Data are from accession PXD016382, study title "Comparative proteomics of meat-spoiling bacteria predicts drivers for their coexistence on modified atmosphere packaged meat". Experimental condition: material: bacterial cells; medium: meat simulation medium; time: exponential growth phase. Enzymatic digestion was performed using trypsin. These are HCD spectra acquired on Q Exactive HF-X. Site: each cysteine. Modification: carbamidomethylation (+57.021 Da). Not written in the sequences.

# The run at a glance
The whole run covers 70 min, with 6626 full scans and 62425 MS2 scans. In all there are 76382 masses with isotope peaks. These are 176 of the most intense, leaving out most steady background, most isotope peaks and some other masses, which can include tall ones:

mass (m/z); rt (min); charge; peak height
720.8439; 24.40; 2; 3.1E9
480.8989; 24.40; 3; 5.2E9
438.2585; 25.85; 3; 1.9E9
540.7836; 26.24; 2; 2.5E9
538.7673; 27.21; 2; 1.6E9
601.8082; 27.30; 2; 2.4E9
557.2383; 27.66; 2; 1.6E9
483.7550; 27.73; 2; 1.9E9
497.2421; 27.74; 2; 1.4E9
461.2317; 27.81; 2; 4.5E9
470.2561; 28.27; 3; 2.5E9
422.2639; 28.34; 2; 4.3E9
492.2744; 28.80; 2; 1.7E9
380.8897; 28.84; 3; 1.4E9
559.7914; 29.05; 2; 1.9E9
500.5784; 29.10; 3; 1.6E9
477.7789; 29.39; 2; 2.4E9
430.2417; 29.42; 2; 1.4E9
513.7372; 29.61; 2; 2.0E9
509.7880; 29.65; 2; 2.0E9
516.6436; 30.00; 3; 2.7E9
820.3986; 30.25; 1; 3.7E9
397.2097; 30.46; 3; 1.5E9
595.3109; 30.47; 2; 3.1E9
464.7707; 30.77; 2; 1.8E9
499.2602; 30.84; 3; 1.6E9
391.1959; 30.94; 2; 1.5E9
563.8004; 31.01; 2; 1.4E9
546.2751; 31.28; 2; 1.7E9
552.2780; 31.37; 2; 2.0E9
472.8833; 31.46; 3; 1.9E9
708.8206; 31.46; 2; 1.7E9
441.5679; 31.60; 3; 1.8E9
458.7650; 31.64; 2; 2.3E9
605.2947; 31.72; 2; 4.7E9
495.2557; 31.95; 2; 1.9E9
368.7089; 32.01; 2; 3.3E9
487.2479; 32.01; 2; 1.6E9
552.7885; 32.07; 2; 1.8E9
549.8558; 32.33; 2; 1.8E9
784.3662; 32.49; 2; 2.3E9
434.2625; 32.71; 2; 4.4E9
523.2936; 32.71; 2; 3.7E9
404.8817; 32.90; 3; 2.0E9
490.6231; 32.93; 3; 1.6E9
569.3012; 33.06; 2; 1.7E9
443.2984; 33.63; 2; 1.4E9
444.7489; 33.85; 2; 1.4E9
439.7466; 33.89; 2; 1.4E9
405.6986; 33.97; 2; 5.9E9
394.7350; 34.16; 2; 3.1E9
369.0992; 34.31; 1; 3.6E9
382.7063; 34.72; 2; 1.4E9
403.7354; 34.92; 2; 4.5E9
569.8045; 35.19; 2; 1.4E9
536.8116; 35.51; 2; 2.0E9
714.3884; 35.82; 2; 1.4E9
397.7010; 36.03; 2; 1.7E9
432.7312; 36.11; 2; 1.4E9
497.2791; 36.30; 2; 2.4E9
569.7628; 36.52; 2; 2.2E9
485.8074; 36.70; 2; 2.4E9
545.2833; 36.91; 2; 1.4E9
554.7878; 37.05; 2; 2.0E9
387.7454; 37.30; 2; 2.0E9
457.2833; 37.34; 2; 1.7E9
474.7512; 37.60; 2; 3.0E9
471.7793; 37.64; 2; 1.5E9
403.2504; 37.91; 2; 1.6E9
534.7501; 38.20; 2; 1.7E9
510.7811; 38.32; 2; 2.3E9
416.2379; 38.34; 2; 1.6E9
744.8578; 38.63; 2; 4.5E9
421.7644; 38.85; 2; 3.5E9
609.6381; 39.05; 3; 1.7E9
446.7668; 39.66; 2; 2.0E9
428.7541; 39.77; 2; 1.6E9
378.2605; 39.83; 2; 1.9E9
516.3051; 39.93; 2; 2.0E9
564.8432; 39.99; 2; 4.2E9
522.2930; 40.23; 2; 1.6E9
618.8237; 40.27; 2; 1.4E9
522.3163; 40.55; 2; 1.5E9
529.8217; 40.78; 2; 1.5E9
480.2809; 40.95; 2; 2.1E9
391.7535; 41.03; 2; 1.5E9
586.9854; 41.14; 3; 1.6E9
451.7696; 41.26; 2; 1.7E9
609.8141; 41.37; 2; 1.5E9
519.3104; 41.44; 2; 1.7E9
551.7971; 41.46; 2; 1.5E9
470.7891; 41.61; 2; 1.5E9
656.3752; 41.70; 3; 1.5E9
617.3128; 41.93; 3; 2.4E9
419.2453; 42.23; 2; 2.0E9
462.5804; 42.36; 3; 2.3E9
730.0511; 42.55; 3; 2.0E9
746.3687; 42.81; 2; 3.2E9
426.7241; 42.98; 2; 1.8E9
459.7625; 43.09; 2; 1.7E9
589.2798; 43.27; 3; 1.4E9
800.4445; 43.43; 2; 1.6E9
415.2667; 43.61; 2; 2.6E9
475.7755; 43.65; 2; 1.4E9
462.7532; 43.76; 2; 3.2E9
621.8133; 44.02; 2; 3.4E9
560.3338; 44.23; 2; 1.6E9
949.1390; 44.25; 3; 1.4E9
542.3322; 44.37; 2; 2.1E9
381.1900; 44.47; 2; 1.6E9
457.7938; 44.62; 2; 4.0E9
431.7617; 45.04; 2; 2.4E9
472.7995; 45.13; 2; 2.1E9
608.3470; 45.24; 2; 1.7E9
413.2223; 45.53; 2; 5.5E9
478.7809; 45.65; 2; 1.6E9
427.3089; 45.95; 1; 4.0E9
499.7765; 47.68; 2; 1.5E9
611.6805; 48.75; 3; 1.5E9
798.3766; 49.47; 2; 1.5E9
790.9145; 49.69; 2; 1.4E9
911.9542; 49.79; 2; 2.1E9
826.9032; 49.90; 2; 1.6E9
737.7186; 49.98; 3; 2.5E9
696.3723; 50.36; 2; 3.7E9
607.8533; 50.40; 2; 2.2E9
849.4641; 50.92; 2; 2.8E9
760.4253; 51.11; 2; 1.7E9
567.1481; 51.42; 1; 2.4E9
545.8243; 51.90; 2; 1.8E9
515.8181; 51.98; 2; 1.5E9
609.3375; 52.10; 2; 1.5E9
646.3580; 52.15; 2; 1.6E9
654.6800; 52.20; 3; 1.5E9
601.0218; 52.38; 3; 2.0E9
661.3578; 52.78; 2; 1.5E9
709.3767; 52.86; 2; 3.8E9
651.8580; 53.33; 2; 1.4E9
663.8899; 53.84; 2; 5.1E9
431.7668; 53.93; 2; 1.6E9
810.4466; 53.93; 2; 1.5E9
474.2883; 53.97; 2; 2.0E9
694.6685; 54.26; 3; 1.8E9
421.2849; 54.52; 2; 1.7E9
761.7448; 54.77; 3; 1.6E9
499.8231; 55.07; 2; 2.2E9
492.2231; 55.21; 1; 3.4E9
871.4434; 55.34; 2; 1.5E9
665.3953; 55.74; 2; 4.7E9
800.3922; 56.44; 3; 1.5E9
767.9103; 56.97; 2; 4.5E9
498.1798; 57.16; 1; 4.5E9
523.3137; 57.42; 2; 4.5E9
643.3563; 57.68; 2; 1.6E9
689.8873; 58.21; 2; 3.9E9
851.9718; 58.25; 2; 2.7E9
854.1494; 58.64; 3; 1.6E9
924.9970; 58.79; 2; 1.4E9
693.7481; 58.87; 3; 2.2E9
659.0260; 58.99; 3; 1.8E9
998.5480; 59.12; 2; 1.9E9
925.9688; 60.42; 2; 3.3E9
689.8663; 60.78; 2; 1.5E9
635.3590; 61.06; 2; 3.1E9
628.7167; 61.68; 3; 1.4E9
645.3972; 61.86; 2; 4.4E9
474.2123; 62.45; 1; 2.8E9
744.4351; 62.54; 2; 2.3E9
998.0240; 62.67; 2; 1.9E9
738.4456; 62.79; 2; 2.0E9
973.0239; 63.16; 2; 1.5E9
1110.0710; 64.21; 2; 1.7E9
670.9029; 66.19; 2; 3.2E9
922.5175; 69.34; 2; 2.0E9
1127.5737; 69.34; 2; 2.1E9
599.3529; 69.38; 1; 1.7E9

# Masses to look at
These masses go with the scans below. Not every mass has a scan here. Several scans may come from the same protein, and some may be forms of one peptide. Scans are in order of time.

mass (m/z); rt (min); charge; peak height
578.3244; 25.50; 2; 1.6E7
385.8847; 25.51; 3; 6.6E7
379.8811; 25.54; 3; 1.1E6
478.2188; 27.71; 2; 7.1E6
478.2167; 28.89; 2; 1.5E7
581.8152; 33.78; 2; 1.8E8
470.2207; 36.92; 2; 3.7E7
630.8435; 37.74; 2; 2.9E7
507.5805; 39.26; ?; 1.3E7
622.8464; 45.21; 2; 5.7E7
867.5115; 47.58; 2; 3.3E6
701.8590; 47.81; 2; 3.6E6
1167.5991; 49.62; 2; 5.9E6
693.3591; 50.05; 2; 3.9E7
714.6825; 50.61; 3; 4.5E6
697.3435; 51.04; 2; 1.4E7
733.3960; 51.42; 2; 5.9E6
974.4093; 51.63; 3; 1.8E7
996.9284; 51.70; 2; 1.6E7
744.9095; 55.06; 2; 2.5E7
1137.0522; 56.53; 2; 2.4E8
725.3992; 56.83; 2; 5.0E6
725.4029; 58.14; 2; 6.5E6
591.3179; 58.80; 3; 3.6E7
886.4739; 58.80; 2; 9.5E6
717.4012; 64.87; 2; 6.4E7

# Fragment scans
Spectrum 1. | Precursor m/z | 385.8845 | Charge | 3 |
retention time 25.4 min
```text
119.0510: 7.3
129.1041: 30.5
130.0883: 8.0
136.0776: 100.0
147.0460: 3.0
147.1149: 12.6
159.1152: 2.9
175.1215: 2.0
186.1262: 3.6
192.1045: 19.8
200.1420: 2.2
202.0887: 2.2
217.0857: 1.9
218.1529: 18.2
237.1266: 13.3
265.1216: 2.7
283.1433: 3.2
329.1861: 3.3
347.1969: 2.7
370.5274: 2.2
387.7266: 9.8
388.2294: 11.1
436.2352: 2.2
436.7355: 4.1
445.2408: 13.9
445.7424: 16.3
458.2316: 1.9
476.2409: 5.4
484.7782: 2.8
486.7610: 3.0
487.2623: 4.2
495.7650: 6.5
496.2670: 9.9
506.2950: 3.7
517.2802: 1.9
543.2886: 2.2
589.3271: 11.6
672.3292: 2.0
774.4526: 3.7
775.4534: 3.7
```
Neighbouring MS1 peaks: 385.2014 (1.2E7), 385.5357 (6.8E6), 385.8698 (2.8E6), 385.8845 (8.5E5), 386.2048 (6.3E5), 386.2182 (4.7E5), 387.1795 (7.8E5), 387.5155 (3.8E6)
Hits:
1. GSGRPIAEVNR (confidence 0.90)
Assignments:
175.12  y1
388.23  y3
506.30  y9 2+
517.28  y4

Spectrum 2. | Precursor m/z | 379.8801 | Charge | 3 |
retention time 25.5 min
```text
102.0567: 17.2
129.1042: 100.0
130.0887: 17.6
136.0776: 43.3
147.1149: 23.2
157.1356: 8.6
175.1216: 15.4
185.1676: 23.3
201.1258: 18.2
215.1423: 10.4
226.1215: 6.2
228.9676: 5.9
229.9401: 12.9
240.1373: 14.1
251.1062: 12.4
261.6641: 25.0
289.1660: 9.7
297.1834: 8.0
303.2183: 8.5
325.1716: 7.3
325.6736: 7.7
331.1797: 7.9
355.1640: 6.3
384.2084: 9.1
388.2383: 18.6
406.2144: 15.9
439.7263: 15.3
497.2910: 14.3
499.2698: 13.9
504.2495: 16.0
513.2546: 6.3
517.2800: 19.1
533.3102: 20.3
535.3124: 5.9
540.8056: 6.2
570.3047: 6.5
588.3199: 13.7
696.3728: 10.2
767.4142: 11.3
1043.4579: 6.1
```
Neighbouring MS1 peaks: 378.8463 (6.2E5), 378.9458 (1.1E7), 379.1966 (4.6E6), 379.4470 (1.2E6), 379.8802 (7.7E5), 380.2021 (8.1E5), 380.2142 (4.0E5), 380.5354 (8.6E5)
Hits:
1. GS(-h2o)GRPIAEVNR (confidence 0.30)
2. GSGRPIAE(-h2o)VNR (confidence 0.15)
3. something else (confidence 0.55)
The peaks do not settle the modification site.
Assignments under the best match:
102.06  immonium E
175.12  y1
289.17  y2
388.24  y3
497.29  y9-H2O 2+
499.27  y4-H2O
517.28  y4
540.81  y10 2+
570.30  y5-H2O
588.32  y5

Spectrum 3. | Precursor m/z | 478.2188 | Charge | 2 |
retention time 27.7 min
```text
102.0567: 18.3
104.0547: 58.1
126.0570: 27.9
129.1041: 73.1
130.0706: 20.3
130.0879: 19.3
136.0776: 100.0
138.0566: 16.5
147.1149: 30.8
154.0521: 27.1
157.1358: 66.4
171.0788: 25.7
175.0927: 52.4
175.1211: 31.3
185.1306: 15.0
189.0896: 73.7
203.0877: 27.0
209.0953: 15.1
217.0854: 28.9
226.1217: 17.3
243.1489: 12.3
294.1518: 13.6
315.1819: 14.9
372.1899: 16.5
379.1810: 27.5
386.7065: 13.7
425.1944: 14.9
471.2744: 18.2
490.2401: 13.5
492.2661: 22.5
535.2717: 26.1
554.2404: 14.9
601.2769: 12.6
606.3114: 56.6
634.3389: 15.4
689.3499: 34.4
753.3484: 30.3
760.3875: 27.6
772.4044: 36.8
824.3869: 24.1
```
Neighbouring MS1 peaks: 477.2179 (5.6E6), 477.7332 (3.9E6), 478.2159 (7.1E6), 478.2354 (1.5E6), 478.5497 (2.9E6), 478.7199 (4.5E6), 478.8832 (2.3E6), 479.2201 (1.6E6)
Hits:
1. MAM(ox)NSMVR (confidence 0.99)
Assignments:
104.05  immonium M
175.09  a2
175.12  y1
203.09  b2
492.27  y4
606.31  y5
689.35  y6-CH4SO
753.35  y6
760.39  y7-CH4SO
824.39  y7

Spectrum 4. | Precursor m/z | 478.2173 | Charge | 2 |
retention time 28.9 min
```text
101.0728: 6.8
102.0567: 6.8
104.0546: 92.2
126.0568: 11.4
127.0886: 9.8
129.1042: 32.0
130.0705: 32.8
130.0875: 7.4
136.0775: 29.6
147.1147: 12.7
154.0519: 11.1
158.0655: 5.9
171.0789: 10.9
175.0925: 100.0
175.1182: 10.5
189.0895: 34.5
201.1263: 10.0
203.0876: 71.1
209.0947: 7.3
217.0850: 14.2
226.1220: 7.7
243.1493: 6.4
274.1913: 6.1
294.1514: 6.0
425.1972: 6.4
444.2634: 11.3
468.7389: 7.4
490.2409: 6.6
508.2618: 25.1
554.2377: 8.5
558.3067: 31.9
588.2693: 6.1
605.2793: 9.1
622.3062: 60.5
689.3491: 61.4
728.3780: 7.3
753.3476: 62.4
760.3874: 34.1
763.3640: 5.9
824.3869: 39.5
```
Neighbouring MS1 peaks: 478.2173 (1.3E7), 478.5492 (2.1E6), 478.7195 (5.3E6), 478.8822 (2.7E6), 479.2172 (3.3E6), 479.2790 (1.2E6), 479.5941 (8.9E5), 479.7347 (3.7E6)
Same precursor as scan 3. A modification may sit on another residue here, which would move the fragments between the two sites. The peaks in common include that scan's b2, y6 and y7.
Hits:
1. MAMNSM(ox)VR (confidence 0.99)
Assignments:
104.05  immonium M
175.09  a2
203.09  b2
274.19  y2
444.26  y4-CH4SO
508.26  y4
558.31  y5-CH4SO
605.28  y5-NH3
622.31  y5
689.35  y6-CH4SO
753.35  y6
760.39  y7-CH4SO
824.39  y7

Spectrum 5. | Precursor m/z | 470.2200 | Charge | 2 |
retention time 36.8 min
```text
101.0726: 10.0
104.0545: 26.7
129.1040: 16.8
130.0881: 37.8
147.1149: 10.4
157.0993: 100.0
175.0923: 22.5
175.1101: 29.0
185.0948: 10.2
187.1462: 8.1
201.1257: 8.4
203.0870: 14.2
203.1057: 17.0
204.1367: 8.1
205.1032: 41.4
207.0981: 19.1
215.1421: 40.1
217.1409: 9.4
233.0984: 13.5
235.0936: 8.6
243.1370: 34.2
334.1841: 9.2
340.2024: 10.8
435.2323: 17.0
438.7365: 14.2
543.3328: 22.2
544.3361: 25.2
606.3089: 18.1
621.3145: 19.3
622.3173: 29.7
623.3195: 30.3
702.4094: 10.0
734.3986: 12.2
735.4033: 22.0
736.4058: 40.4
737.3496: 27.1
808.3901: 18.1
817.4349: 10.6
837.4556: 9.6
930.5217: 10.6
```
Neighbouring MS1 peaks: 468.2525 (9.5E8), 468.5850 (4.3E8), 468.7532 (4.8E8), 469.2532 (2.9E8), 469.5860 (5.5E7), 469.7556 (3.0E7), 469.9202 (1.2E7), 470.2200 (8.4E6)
Against scan 4, this peptide measures about 15.99 Da lighter. Shared peaks include that scan's b2. Shifted by that mass: scan 4's y5 to 606.31, y6 to 737.35, y7 to 808.39.
Hits:
1. MAMNSMVR (confidence 0.90)
Assignments:
104.05  immonium M
175.09  a2
203.09  b2
606.31  y5
737.35  y6
808.39  y7

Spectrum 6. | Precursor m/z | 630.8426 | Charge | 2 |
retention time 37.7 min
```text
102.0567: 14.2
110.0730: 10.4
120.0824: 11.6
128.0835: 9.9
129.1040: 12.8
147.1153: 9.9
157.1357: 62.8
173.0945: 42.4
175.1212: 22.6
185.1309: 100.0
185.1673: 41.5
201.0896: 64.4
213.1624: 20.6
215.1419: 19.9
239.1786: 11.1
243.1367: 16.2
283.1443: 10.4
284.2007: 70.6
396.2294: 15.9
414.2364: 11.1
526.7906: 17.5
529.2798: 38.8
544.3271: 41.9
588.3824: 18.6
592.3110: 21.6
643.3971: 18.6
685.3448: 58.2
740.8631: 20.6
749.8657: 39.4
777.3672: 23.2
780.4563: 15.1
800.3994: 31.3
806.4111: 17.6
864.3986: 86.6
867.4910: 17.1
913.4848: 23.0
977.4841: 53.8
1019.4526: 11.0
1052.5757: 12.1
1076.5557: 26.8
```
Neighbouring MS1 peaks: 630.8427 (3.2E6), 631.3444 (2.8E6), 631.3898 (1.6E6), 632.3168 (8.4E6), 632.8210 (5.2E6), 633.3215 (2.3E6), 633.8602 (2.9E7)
Hits:
1. AIVLSM(ox)TPQER (confidence 0.99)
Assignments:
102.06  immonium E
157.14  a2
175.12  y1
185.13  b2
185.17  internal IV-CO
213.16  internal IV
284.20  b3
529.28  y4
777.37  y6
800.40  y7-CH4SO
864.40  y7
913.48  y8-CH4SO
977.48  y8
1076.56  y9

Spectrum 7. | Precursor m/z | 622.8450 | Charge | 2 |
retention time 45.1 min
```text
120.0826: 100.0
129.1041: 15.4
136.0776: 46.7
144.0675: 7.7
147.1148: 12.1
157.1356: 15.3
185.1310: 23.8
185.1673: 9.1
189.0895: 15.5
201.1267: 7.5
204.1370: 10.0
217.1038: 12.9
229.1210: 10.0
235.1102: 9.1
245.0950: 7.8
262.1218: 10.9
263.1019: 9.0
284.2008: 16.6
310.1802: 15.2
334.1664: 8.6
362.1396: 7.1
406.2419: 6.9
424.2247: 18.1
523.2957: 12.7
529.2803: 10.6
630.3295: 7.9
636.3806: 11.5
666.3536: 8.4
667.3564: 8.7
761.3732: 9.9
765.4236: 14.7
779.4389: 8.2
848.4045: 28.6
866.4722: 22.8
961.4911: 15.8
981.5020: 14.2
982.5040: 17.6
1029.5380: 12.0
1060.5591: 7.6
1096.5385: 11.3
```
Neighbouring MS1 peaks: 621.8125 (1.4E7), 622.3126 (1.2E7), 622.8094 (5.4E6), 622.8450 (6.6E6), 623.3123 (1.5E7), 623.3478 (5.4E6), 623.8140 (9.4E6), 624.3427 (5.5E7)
Against scan 6, this peptide measures about 16.00 Da lighter. Shared peaks include scan 6's b2, b3 and y4. Shifted by that mass: scan 6's y6 to 761.37, y7 to 848.40, y8 to 961.49, y9 to 1060.56.
Hits:
1. AIVLSMTPQER (confidence 0.99)
Assignments:
157.14  a2
185.13  b2
284.20  b3
529.28  y4
630.33  y5
761.37  y6
848.40  y7
961.49  y8
1060.56  y9

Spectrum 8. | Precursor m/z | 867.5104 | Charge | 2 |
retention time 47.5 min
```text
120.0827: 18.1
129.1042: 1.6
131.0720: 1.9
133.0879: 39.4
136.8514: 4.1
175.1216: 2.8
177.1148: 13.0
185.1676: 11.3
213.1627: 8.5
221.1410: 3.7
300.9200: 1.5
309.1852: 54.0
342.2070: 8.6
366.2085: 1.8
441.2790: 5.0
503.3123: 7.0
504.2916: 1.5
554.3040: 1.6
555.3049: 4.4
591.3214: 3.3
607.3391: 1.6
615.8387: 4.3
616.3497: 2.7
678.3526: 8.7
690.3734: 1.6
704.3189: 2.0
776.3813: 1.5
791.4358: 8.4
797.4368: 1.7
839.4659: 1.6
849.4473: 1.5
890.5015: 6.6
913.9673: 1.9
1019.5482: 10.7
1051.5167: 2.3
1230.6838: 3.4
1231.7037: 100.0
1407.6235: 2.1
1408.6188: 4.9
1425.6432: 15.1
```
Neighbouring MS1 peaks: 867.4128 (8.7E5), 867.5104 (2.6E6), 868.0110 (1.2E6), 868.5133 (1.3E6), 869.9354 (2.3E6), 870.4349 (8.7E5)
Hits: no confident match

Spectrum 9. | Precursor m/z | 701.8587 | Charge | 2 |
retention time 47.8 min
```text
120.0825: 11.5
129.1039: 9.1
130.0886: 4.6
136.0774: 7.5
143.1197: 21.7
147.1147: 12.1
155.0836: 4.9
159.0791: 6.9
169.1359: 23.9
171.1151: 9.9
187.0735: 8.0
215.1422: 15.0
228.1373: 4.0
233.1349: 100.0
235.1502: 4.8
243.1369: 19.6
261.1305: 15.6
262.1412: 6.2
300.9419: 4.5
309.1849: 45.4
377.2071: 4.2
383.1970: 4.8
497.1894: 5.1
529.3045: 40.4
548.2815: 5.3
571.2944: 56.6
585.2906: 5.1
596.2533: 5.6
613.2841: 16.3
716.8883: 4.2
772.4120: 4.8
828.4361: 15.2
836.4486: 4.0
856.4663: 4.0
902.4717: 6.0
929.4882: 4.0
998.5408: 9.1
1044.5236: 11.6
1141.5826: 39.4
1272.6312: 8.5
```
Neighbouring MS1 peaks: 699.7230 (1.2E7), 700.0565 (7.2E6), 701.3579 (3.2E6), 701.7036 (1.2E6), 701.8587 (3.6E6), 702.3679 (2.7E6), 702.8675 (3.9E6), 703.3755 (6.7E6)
Hits:
1. M(ox)IPGMNNVPGLDK with an M+1 precursor (confidence 0.99)
Assignments:
129.10  y1-H2O
130.09  y1-NH3
143.12  internal GL-CO
147.11  y1
155.08  internal PG
171.12  internal GL
233.13  a2
261.13  b2
262.14  y2
383.20  internal PGLD
529.30  y5
571.29  y11 2+
613.28  internal PGMNNV
856.47  y8
1044.52  y10
1141.58  y11

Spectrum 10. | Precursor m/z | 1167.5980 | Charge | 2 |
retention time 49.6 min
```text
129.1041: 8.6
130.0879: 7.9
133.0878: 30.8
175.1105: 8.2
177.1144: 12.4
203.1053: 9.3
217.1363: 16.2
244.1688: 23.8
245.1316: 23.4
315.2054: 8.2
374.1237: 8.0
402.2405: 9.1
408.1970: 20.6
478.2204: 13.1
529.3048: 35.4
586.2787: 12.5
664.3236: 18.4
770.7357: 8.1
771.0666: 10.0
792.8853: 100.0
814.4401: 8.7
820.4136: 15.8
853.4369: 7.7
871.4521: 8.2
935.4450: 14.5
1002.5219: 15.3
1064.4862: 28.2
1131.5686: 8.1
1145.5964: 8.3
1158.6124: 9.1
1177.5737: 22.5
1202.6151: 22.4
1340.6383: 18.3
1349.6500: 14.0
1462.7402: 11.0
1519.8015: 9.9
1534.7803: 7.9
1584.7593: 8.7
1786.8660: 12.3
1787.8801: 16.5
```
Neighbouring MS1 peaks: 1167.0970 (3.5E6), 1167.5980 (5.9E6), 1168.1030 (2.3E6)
Hits:
1. IVDEELTALM(ox)GGEQSTIQSAPK with an M+1 precursor (confidence 0.90)
Assignments:
129.10  y1-H2O
130.09  y1-NH3
244.17  y2
315.21  y3
374.12  internal DEE
402.24  y4
586.28  b5
814.44  y8-NH3
853.44  b8-H2O
871.45  b8
1131.57  b10
1145.60  y11
1202.62  y12
1349.65  y13
1462.74  y14
1786.87  b17-NH3
1787.88  b17-NH3 M+1

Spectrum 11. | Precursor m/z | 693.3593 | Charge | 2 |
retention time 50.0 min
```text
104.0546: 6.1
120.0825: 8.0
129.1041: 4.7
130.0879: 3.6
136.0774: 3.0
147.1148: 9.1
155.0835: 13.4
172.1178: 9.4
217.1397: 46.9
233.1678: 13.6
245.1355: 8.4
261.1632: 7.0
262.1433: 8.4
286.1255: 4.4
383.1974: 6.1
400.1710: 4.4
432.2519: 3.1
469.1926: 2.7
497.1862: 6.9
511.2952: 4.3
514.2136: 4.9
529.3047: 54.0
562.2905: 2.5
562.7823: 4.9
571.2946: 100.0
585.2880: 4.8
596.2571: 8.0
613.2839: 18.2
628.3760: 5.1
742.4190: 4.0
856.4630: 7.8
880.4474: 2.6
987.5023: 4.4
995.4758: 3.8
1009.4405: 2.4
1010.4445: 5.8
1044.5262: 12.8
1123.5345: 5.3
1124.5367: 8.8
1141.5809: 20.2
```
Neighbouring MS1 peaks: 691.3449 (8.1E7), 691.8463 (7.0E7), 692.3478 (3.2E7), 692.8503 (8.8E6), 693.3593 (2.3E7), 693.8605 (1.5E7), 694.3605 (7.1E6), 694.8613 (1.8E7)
Hits:
1. MIPGMNNVPGLDK (confidence 0.99)
Assignments:
104.05  immonium M
129.10  y1-H2O
130.09  y1-NH3
147.11  y1
155.08  internal PG
217.14  a2
245.14  b2
262.14  y2
286.13  internal PGM
383.20  internal PGLD
400.17  internal PGMN
432.25  y4
511.30  y5-H2O
514.21  internal PGMNN
529.30  y5
562.29  y11-H2O 2+
562.78  y11-NH3 2+
571.29  y11 2+
613.28  internal PGMNNV
628.38  y6
742.42  y7
856.46  y8
987.50  y9
1044.53  y10
1141.58  y11

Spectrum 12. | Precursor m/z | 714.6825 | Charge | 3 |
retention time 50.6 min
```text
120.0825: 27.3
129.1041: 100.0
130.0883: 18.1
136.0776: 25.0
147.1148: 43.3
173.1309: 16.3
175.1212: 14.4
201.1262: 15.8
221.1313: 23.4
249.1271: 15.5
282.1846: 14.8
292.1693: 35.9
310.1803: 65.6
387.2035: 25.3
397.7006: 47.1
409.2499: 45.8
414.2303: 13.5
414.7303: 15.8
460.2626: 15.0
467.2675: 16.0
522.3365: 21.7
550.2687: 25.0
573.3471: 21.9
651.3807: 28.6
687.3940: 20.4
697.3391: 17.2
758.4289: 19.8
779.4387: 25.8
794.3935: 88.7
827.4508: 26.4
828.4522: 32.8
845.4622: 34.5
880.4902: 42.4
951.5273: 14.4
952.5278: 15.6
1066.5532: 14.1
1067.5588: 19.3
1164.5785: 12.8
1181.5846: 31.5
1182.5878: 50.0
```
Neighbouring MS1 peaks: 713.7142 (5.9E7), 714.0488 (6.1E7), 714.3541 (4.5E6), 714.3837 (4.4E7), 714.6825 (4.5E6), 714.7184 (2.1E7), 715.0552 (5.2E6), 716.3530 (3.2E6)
Hits:
1. FTGQ(deam)GEKLEDLEPFYPDR (confidence 0.70)
2. FTGQGEKLEDLEPFYPDR with an M+1 precursor (confidence 0.20)
A deamidated peptide is hard to tell from a heavier isotope of the unmodified one.
Assignments under the best match:
120.08  immonium F
136.08  immonium Y
175.12  y1
221.13  a2
249.13  b2
387.20  y3
397.70  y6 2+
550.27  y4
697.34  y5
794.39  y6

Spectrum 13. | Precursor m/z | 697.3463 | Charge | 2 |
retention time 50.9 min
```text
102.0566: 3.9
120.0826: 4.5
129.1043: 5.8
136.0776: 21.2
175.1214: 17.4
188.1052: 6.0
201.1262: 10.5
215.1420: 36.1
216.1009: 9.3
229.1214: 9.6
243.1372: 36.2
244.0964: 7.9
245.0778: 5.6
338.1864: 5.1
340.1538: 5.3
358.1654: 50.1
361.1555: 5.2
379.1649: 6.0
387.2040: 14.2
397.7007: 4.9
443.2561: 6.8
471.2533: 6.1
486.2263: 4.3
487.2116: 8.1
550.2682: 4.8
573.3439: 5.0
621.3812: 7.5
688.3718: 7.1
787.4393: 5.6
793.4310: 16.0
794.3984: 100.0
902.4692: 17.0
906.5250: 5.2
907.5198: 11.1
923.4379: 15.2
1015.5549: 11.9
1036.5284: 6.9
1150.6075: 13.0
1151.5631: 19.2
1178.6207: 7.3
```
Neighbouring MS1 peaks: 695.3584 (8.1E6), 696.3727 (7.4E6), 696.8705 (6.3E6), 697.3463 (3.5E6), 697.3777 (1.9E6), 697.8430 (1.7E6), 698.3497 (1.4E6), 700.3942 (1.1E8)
Hits:
1. LEDLEPFYPDR (confidence 0.99)
Assignments:
102.06  immonium E
120.08  immonium F
136.08  immonium Y
175.12  y1
201.13  internal DL-CO
215.14  a2
229.12  internal DL
243.14  b2
245.08  internal ED
340.15  b3-H2O
358.17  b3
387.20  y3
397.70  y6 2+
443.26  a4
471.25  b4
487.21  internal EDLE
550.27  y4
794.40  y6
923.44  y7
1036.53  y8
1151.56  y9

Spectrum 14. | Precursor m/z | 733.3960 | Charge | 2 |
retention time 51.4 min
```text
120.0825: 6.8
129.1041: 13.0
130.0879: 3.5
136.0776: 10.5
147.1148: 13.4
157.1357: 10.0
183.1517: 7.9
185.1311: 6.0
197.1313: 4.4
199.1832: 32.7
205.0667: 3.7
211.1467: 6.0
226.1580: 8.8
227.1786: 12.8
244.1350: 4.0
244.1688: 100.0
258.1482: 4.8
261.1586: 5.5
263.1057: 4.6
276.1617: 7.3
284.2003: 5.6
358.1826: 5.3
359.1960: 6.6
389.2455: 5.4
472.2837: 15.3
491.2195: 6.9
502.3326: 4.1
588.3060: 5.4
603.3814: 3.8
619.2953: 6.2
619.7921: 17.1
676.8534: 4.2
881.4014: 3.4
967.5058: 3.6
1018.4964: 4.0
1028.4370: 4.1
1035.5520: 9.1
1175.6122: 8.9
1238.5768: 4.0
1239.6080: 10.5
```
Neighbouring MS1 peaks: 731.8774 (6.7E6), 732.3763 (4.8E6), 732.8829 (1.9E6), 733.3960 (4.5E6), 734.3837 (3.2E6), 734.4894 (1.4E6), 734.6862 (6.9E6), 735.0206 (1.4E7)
Hits:
1. ILGM(ox)GDM(ox)LTLIEK (confidence 0.99)
Assignments:
129.10  y1-H2O
130.09  y1-NH3
147.11  y1
199.18  a2
227.18  b2
258.15  y2-H2O
276.16  y2
284.20  b3
389.25  y3
502.33  y4
603.38  y5
676.85  y12 2+
1035.55  y9
1175.61  y11-CH4SO
1239.61  y11

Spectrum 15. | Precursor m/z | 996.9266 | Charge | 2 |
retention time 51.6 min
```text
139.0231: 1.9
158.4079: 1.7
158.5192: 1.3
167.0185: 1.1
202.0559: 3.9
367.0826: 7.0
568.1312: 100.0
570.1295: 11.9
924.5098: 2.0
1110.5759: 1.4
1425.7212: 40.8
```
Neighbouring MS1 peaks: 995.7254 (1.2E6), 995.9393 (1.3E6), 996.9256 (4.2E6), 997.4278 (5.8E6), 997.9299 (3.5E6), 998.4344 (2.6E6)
Hits: unidentified

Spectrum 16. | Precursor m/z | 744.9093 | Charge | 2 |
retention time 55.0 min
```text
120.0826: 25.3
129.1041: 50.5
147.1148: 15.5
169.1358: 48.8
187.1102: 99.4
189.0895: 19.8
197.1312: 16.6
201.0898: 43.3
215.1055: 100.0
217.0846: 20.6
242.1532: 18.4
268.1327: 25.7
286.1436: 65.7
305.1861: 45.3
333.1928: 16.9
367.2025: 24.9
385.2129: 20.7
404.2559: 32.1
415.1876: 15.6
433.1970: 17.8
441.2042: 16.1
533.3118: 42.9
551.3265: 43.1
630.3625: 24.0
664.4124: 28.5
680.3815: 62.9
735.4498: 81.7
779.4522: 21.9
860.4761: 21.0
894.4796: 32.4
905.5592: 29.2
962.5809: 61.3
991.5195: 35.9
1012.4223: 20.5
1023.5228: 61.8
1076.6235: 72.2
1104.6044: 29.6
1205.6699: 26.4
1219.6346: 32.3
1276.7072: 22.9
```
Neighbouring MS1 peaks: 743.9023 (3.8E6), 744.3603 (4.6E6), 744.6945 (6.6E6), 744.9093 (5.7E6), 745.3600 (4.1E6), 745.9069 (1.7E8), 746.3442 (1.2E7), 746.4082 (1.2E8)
Hits:
1. SPTVIMMVGLQGAGK (confidence 0.90)
Assignments:
129.10  y1-H2O
147.11  y1
187.11  y2-NH3
268.13  b3-H2O
286.14  b3
367.20  b4-H2O
385.21  b4
630.36  y7
860.48  y9
991.52  y10
1104.60  y11
Looks chimeric with: DVAENGGIALFVGTK [z=2] - b2 215.11, y3 305.19, y4 404.26, b4 415.19, y5 551.33, y6 664.41, y7 735.45, y9 905.56, y10 962.58, y11 1076.62, y12 1205.67, y13 1276.71

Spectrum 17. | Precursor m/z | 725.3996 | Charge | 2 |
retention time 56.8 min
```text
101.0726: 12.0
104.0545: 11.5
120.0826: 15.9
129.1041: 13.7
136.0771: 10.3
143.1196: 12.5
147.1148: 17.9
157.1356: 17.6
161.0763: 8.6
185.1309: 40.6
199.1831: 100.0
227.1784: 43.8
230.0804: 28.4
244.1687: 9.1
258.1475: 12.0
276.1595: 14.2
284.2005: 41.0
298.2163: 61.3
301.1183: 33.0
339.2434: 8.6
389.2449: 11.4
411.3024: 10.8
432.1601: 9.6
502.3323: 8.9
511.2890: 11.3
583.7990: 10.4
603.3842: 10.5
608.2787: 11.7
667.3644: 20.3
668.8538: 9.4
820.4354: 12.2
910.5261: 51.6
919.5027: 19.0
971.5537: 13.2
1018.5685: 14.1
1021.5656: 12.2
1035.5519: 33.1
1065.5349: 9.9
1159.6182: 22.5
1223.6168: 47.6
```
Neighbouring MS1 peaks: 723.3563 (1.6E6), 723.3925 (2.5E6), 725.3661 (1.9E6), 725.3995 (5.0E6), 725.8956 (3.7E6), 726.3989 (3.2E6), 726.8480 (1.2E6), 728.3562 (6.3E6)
Compared with scan 14, the neutral mass is about 15.99 Da lighter. The peaks in common include scan 14's b2, b3, y1, y2, y3, y4, y5 and y9. Shifted by that mass, divided by the ion's charge: scan 14's y11 to 1223.62, y12 2+ to 668.85.
Hits:
1. ILGMGDM(ox)LTLIEK (confidence 0.99)
Assignments:
104.05  immonium M
129.10  y1-H2O
147.11  y1
199.18  a2
227.18  b2
258.15  y2-H2O
276.16  y2
284.20  b3
389.24  y3
502.33  y4
583.80  y10 2+
603.38  y5
668.85  y12 2+
971.55  y9-CH4SO
1035.55  y9
1159.62  y11-CH4SO
1223.62  y11
Looks chimeric with: DNAMVVVITNMDK [z=2] - b2 230.08, b3 301.12, b4 432.16, y5 608.28, y7 820.44, y8 919.50, y9 1018.57

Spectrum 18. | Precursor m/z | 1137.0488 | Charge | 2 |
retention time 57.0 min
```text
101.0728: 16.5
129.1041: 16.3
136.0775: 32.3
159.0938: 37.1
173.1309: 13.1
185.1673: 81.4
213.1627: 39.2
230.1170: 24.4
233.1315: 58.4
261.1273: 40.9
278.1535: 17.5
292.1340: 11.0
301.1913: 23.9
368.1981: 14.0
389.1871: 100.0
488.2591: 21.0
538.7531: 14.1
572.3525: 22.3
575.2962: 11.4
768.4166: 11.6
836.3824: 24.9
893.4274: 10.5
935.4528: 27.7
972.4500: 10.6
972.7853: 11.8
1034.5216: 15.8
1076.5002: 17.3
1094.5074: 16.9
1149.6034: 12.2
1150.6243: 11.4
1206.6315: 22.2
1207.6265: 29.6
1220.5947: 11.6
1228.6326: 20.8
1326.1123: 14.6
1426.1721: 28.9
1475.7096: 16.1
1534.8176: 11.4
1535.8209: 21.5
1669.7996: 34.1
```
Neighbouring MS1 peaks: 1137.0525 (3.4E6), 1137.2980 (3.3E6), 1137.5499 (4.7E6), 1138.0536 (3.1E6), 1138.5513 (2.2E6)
Hits: unassigned

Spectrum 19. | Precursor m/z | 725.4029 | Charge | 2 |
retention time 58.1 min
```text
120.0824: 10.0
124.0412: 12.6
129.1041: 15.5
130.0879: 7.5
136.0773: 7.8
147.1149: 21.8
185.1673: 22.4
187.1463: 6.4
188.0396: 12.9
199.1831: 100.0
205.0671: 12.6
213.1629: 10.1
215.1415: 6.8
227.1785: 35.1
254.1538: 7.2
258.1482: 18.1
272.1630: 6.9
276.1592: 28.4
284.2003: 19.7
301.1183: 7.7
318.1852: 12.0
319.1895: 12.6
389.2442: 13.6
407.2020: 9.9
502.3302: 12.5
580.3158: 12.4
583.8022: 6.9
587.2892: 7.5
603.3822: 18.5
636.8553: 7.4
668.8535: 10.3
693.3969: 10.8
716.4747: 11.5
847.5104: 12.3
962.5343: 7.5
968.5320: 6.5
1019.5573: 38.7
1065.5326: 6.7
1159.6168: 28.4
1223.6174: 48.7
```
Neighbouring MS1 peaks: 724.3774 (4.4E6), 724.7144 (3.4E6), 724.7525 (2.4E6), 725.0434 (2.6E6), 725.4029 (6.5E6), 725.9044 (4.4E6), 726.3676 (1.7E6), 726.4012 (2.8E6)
The same precursor as scan 17. A modification may sit on another residue here, which would move the fragments between the two sites. The peaks in common include that scan's y1, y2, y3, y4, y5, y10 2+, y11 and y12 2+.
Hits:
1. ILGM(ox)GDMLTLIEK (confidence 0.90)
Assignments:
129.10  y1-H2O
130.09  y1-NH3
147.11  y1
187.15  internal LT-CO
199.18  a2
205.07  internal GM(ox)
215.14  internal LT
227.18  b2
258.15  y2-H2O
276.16  y2
284.20  b3
389.24  y3
502.33  y4
583.80  y10 2+
603.38  y5
636.86  y12-CH4SO 2+
668.85  y12 2+
693.40  precursor-CH4SO 2+
847.51  y7
962.53  y8
1019.56  y9
1159.62  y11-CH4SO
1223.62  y11

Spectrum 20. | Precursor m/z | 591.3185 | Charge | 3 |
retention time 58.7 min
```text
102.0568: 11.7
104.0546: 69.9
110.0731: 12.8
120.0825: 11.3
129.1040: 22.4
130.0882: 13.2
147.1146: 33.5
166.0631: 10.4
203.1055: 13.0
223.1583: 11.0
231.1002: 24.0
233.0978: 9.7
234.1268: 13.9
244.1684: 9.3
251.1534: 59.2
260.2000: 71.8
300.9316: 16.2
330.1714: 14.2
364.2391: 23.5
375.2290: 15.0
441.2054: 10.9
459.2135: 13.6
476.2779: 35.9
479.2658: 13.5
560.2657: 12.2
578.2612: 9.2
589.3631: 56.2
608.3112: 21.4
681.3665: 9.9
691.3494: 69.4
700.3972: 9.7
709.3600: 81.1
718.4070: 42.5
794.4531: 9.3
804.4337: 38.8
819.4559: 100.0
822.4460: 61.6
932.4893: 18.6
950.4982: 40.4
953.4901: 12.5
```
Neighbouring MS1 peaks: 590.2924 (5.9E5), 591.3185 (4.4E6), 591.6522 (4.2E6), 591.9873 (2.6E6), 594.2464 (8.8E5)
Hits:
1. LHIDETLMTELTDIK (confidence 0.99)
Assignments:
102.06  immonium E
104.05  immonium M
110.07  immonium H
129.10  y1-H2O
130.09  y1-NH3
147.11  y1
203.11  internal ET-CO
223.16  a2
231.10  internal ET
233.10  internal MT
251.15  b2
260.20  y2
330.17  internal LTD
364.24  b3
375.23  y3
459.21  internal IDET
476.28  y4
479.27  b4
589.36  y5
608.31  b5
681.37  a6
691.35  b6-H2O
700.40  y6-H2O
709.36  b6
718.41  y6
794.45  a7
804.43  b7-H2O
819.46  y7
822.45  b7
932.49  y8-H2O
950.50  y8
953.49  b8

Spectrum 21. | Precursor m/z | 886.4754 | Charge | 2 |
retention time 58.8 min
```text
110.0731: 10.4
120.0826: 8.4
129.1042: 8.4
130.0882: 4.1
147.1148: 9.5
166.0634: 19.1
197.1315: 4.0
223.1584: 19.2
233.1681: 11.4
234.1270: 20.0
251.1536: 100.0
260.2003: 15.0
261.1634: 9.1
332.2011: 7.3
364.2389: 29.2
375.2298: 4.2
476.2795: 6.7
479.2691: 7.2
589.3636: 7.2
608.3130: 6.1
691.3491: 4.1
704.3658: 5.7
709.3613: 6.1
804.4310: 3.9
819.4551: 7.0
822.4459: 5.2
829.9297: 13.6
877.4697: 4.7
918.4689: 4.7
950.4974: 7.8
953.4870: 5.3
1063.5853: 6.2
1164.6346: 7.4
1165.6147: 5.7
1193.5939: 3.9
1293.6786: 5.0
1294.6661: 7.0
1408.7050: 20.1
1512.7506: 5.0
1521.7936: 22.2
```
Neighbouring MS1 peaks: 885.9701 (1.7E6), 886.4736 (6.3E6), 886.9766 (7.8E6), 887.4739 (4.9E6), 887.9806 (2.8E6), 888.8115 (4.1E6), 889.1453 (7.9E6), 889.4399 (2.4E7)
Same neutral mass as scan 20, at another charge and at about the same time. Recurring here: scan 20's b8, y1, y2, y3, y4, y5, y7 and y8.
Hits:
1. LHIDETLMTELTDIK (confidence 0.99)
Assignments:
110.07  immonium H
129.10  y1-H2O
130.09  y1-NH3
147.11  y1
223.16  a2
251.15  b2
260.20  y2
364.24  b3
375.23  y3
476.28  y4
479.27  b4
589.36  y5
608.31  b5
691.35  b6-H2O
709.36  b6
804.43  b7-H2O
819.46  y7
822.45  b7
829.93  y14 2+
877.47  precursor-H2O 2+
950.50  y8
953.49  b8
1063.59  y9
1164.63  y10
1293.68  y11
1408.71  y12
1512.75  b13
1521.79  y13

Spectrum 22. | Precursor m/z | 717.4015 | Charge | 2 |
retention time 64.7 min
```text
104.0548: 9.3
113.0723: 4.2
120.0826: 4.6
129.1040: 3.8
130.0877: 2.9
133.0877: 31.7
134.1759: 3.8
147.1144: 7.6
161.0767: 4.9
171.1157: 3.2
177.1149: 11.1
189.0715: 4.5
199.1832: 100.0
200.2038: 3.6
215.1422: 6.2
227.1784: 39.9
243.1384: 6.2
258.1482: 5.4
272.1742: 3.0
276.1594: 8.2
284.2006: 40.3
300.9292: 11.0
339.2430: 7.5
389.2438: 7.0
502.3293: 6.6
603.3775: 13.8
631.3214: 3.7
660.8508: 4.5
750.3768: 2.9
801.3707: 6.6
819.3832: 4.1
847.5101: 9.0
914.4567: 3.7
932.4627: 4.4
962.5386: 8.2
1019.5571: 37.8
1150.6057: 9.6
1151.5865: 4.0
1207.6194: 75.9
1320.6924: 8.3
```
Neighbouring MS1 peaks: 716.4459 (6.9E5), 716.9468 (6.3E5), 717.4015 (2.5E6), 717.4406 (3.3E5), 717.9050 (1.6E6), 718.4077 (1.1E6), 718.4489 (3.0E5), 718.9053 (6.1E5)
Against scan 17, the neutral mass is about 16.00 Da lighter. Recurring here: that scan's b2, b3, y1, y2, y3, y4 and y5. Moved by the same mass, divided by the ion's charge: that scan's y9 to 1019.56, y11 to 1207.62, y12 2+ to 660.85.
Hits:
1. ILGMGDMLTLIEK (confidence 0.99)
Assignments:
104.05  immonium M
129.10  y1-H2O
130.09  y1-NH3
147.11  y1
161.08  internal GM-CO
171.12  internal LG
189.07  internal GM
199.18  a2
215.14  internal LT
227.18  b2
243.14  internal IE
258.15  y2-H2O
276.16  y2
284.20  b3
389.24  y3
502.33  y4
603.38  y5
660.85  y12 2+
847.51  y7
914.46  b9-H2O
932.46  b9
962.54  y8
1019.56  y9
1150.61  y10
1207.62  y11
1320.69  y12

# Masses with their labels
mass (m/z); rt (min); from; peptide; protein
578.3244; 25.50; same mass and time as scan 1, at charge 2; GSGRPIAEVNR; ffh
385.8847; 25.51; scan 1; GSGRPIAEVNR; ffh
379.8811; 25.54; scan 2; GS(-h2o)GRPIAEVNR (only a guess); ffh, if the peptide is right
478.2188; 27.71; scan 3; MAM(ox)NSMVR; ffh
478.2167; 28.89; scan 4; MAMNSM(ox)VR; ffh
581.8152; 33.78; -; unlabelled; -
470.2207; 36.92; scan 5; MAMNSMVR; ffh
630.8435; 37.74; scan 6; AIVLSM(ox)TPQER; ffh
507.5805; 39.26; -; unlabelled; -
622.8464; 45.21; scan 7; AIVLSMTPQER; ffh
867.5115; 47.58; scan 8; unlabelled; -
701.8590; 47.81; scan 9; M(ox)IPGMNNVPGLDK with an M+1 precursor; ffh
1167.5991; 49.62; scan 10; IVDEELTALM(ox)GGEQSTIQSAPK with an M+1 precursor; ffh
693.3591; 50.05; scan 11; MIPGMNNVPGLDK; ffh
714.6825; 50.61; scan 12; FTGQ(deam)GEKLEDLEPFYPDR (uncertain); ffh
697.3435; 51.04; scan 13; LEDLEPFYPDR; ffh
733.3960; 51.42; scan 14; ILGM(ox)GDM(ox)LTLIEK; ffh
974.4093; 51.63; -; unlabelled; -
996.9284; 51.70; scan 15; unlabelled; -
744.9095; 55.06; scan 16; SPTVIMMVGLQGAGK; ffh
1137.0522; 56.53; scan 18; unlabelled; -
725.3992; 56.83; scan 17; ILGMGDM(ox)LTLIEK; ffh
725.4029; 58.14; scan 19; ILGM(ox)GDMLTLIEK; ffh
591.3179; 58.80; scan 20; LHIDETLMTELTDIK; ffh
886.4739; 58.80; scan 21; LHIDETLMTELTDIK; ffh
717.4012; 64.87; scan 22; ILGMGDMLTLIEK; ffh

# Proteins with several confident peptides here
- Scans 1, 3, 4, 5, 6, 7, 9, 10, 11, 12, 13, 14, 16, 17, 19, 20, 21 and 22: 10 peptides of Signal recognition particle protein (ffh, A0AAW9K3P2). These scans cover residues 78-114, 196-210, 273-290, 295-307, 353-365, 378-388, 405-415 and 453-460 of its 474 residues. Scan 2 may belong here too.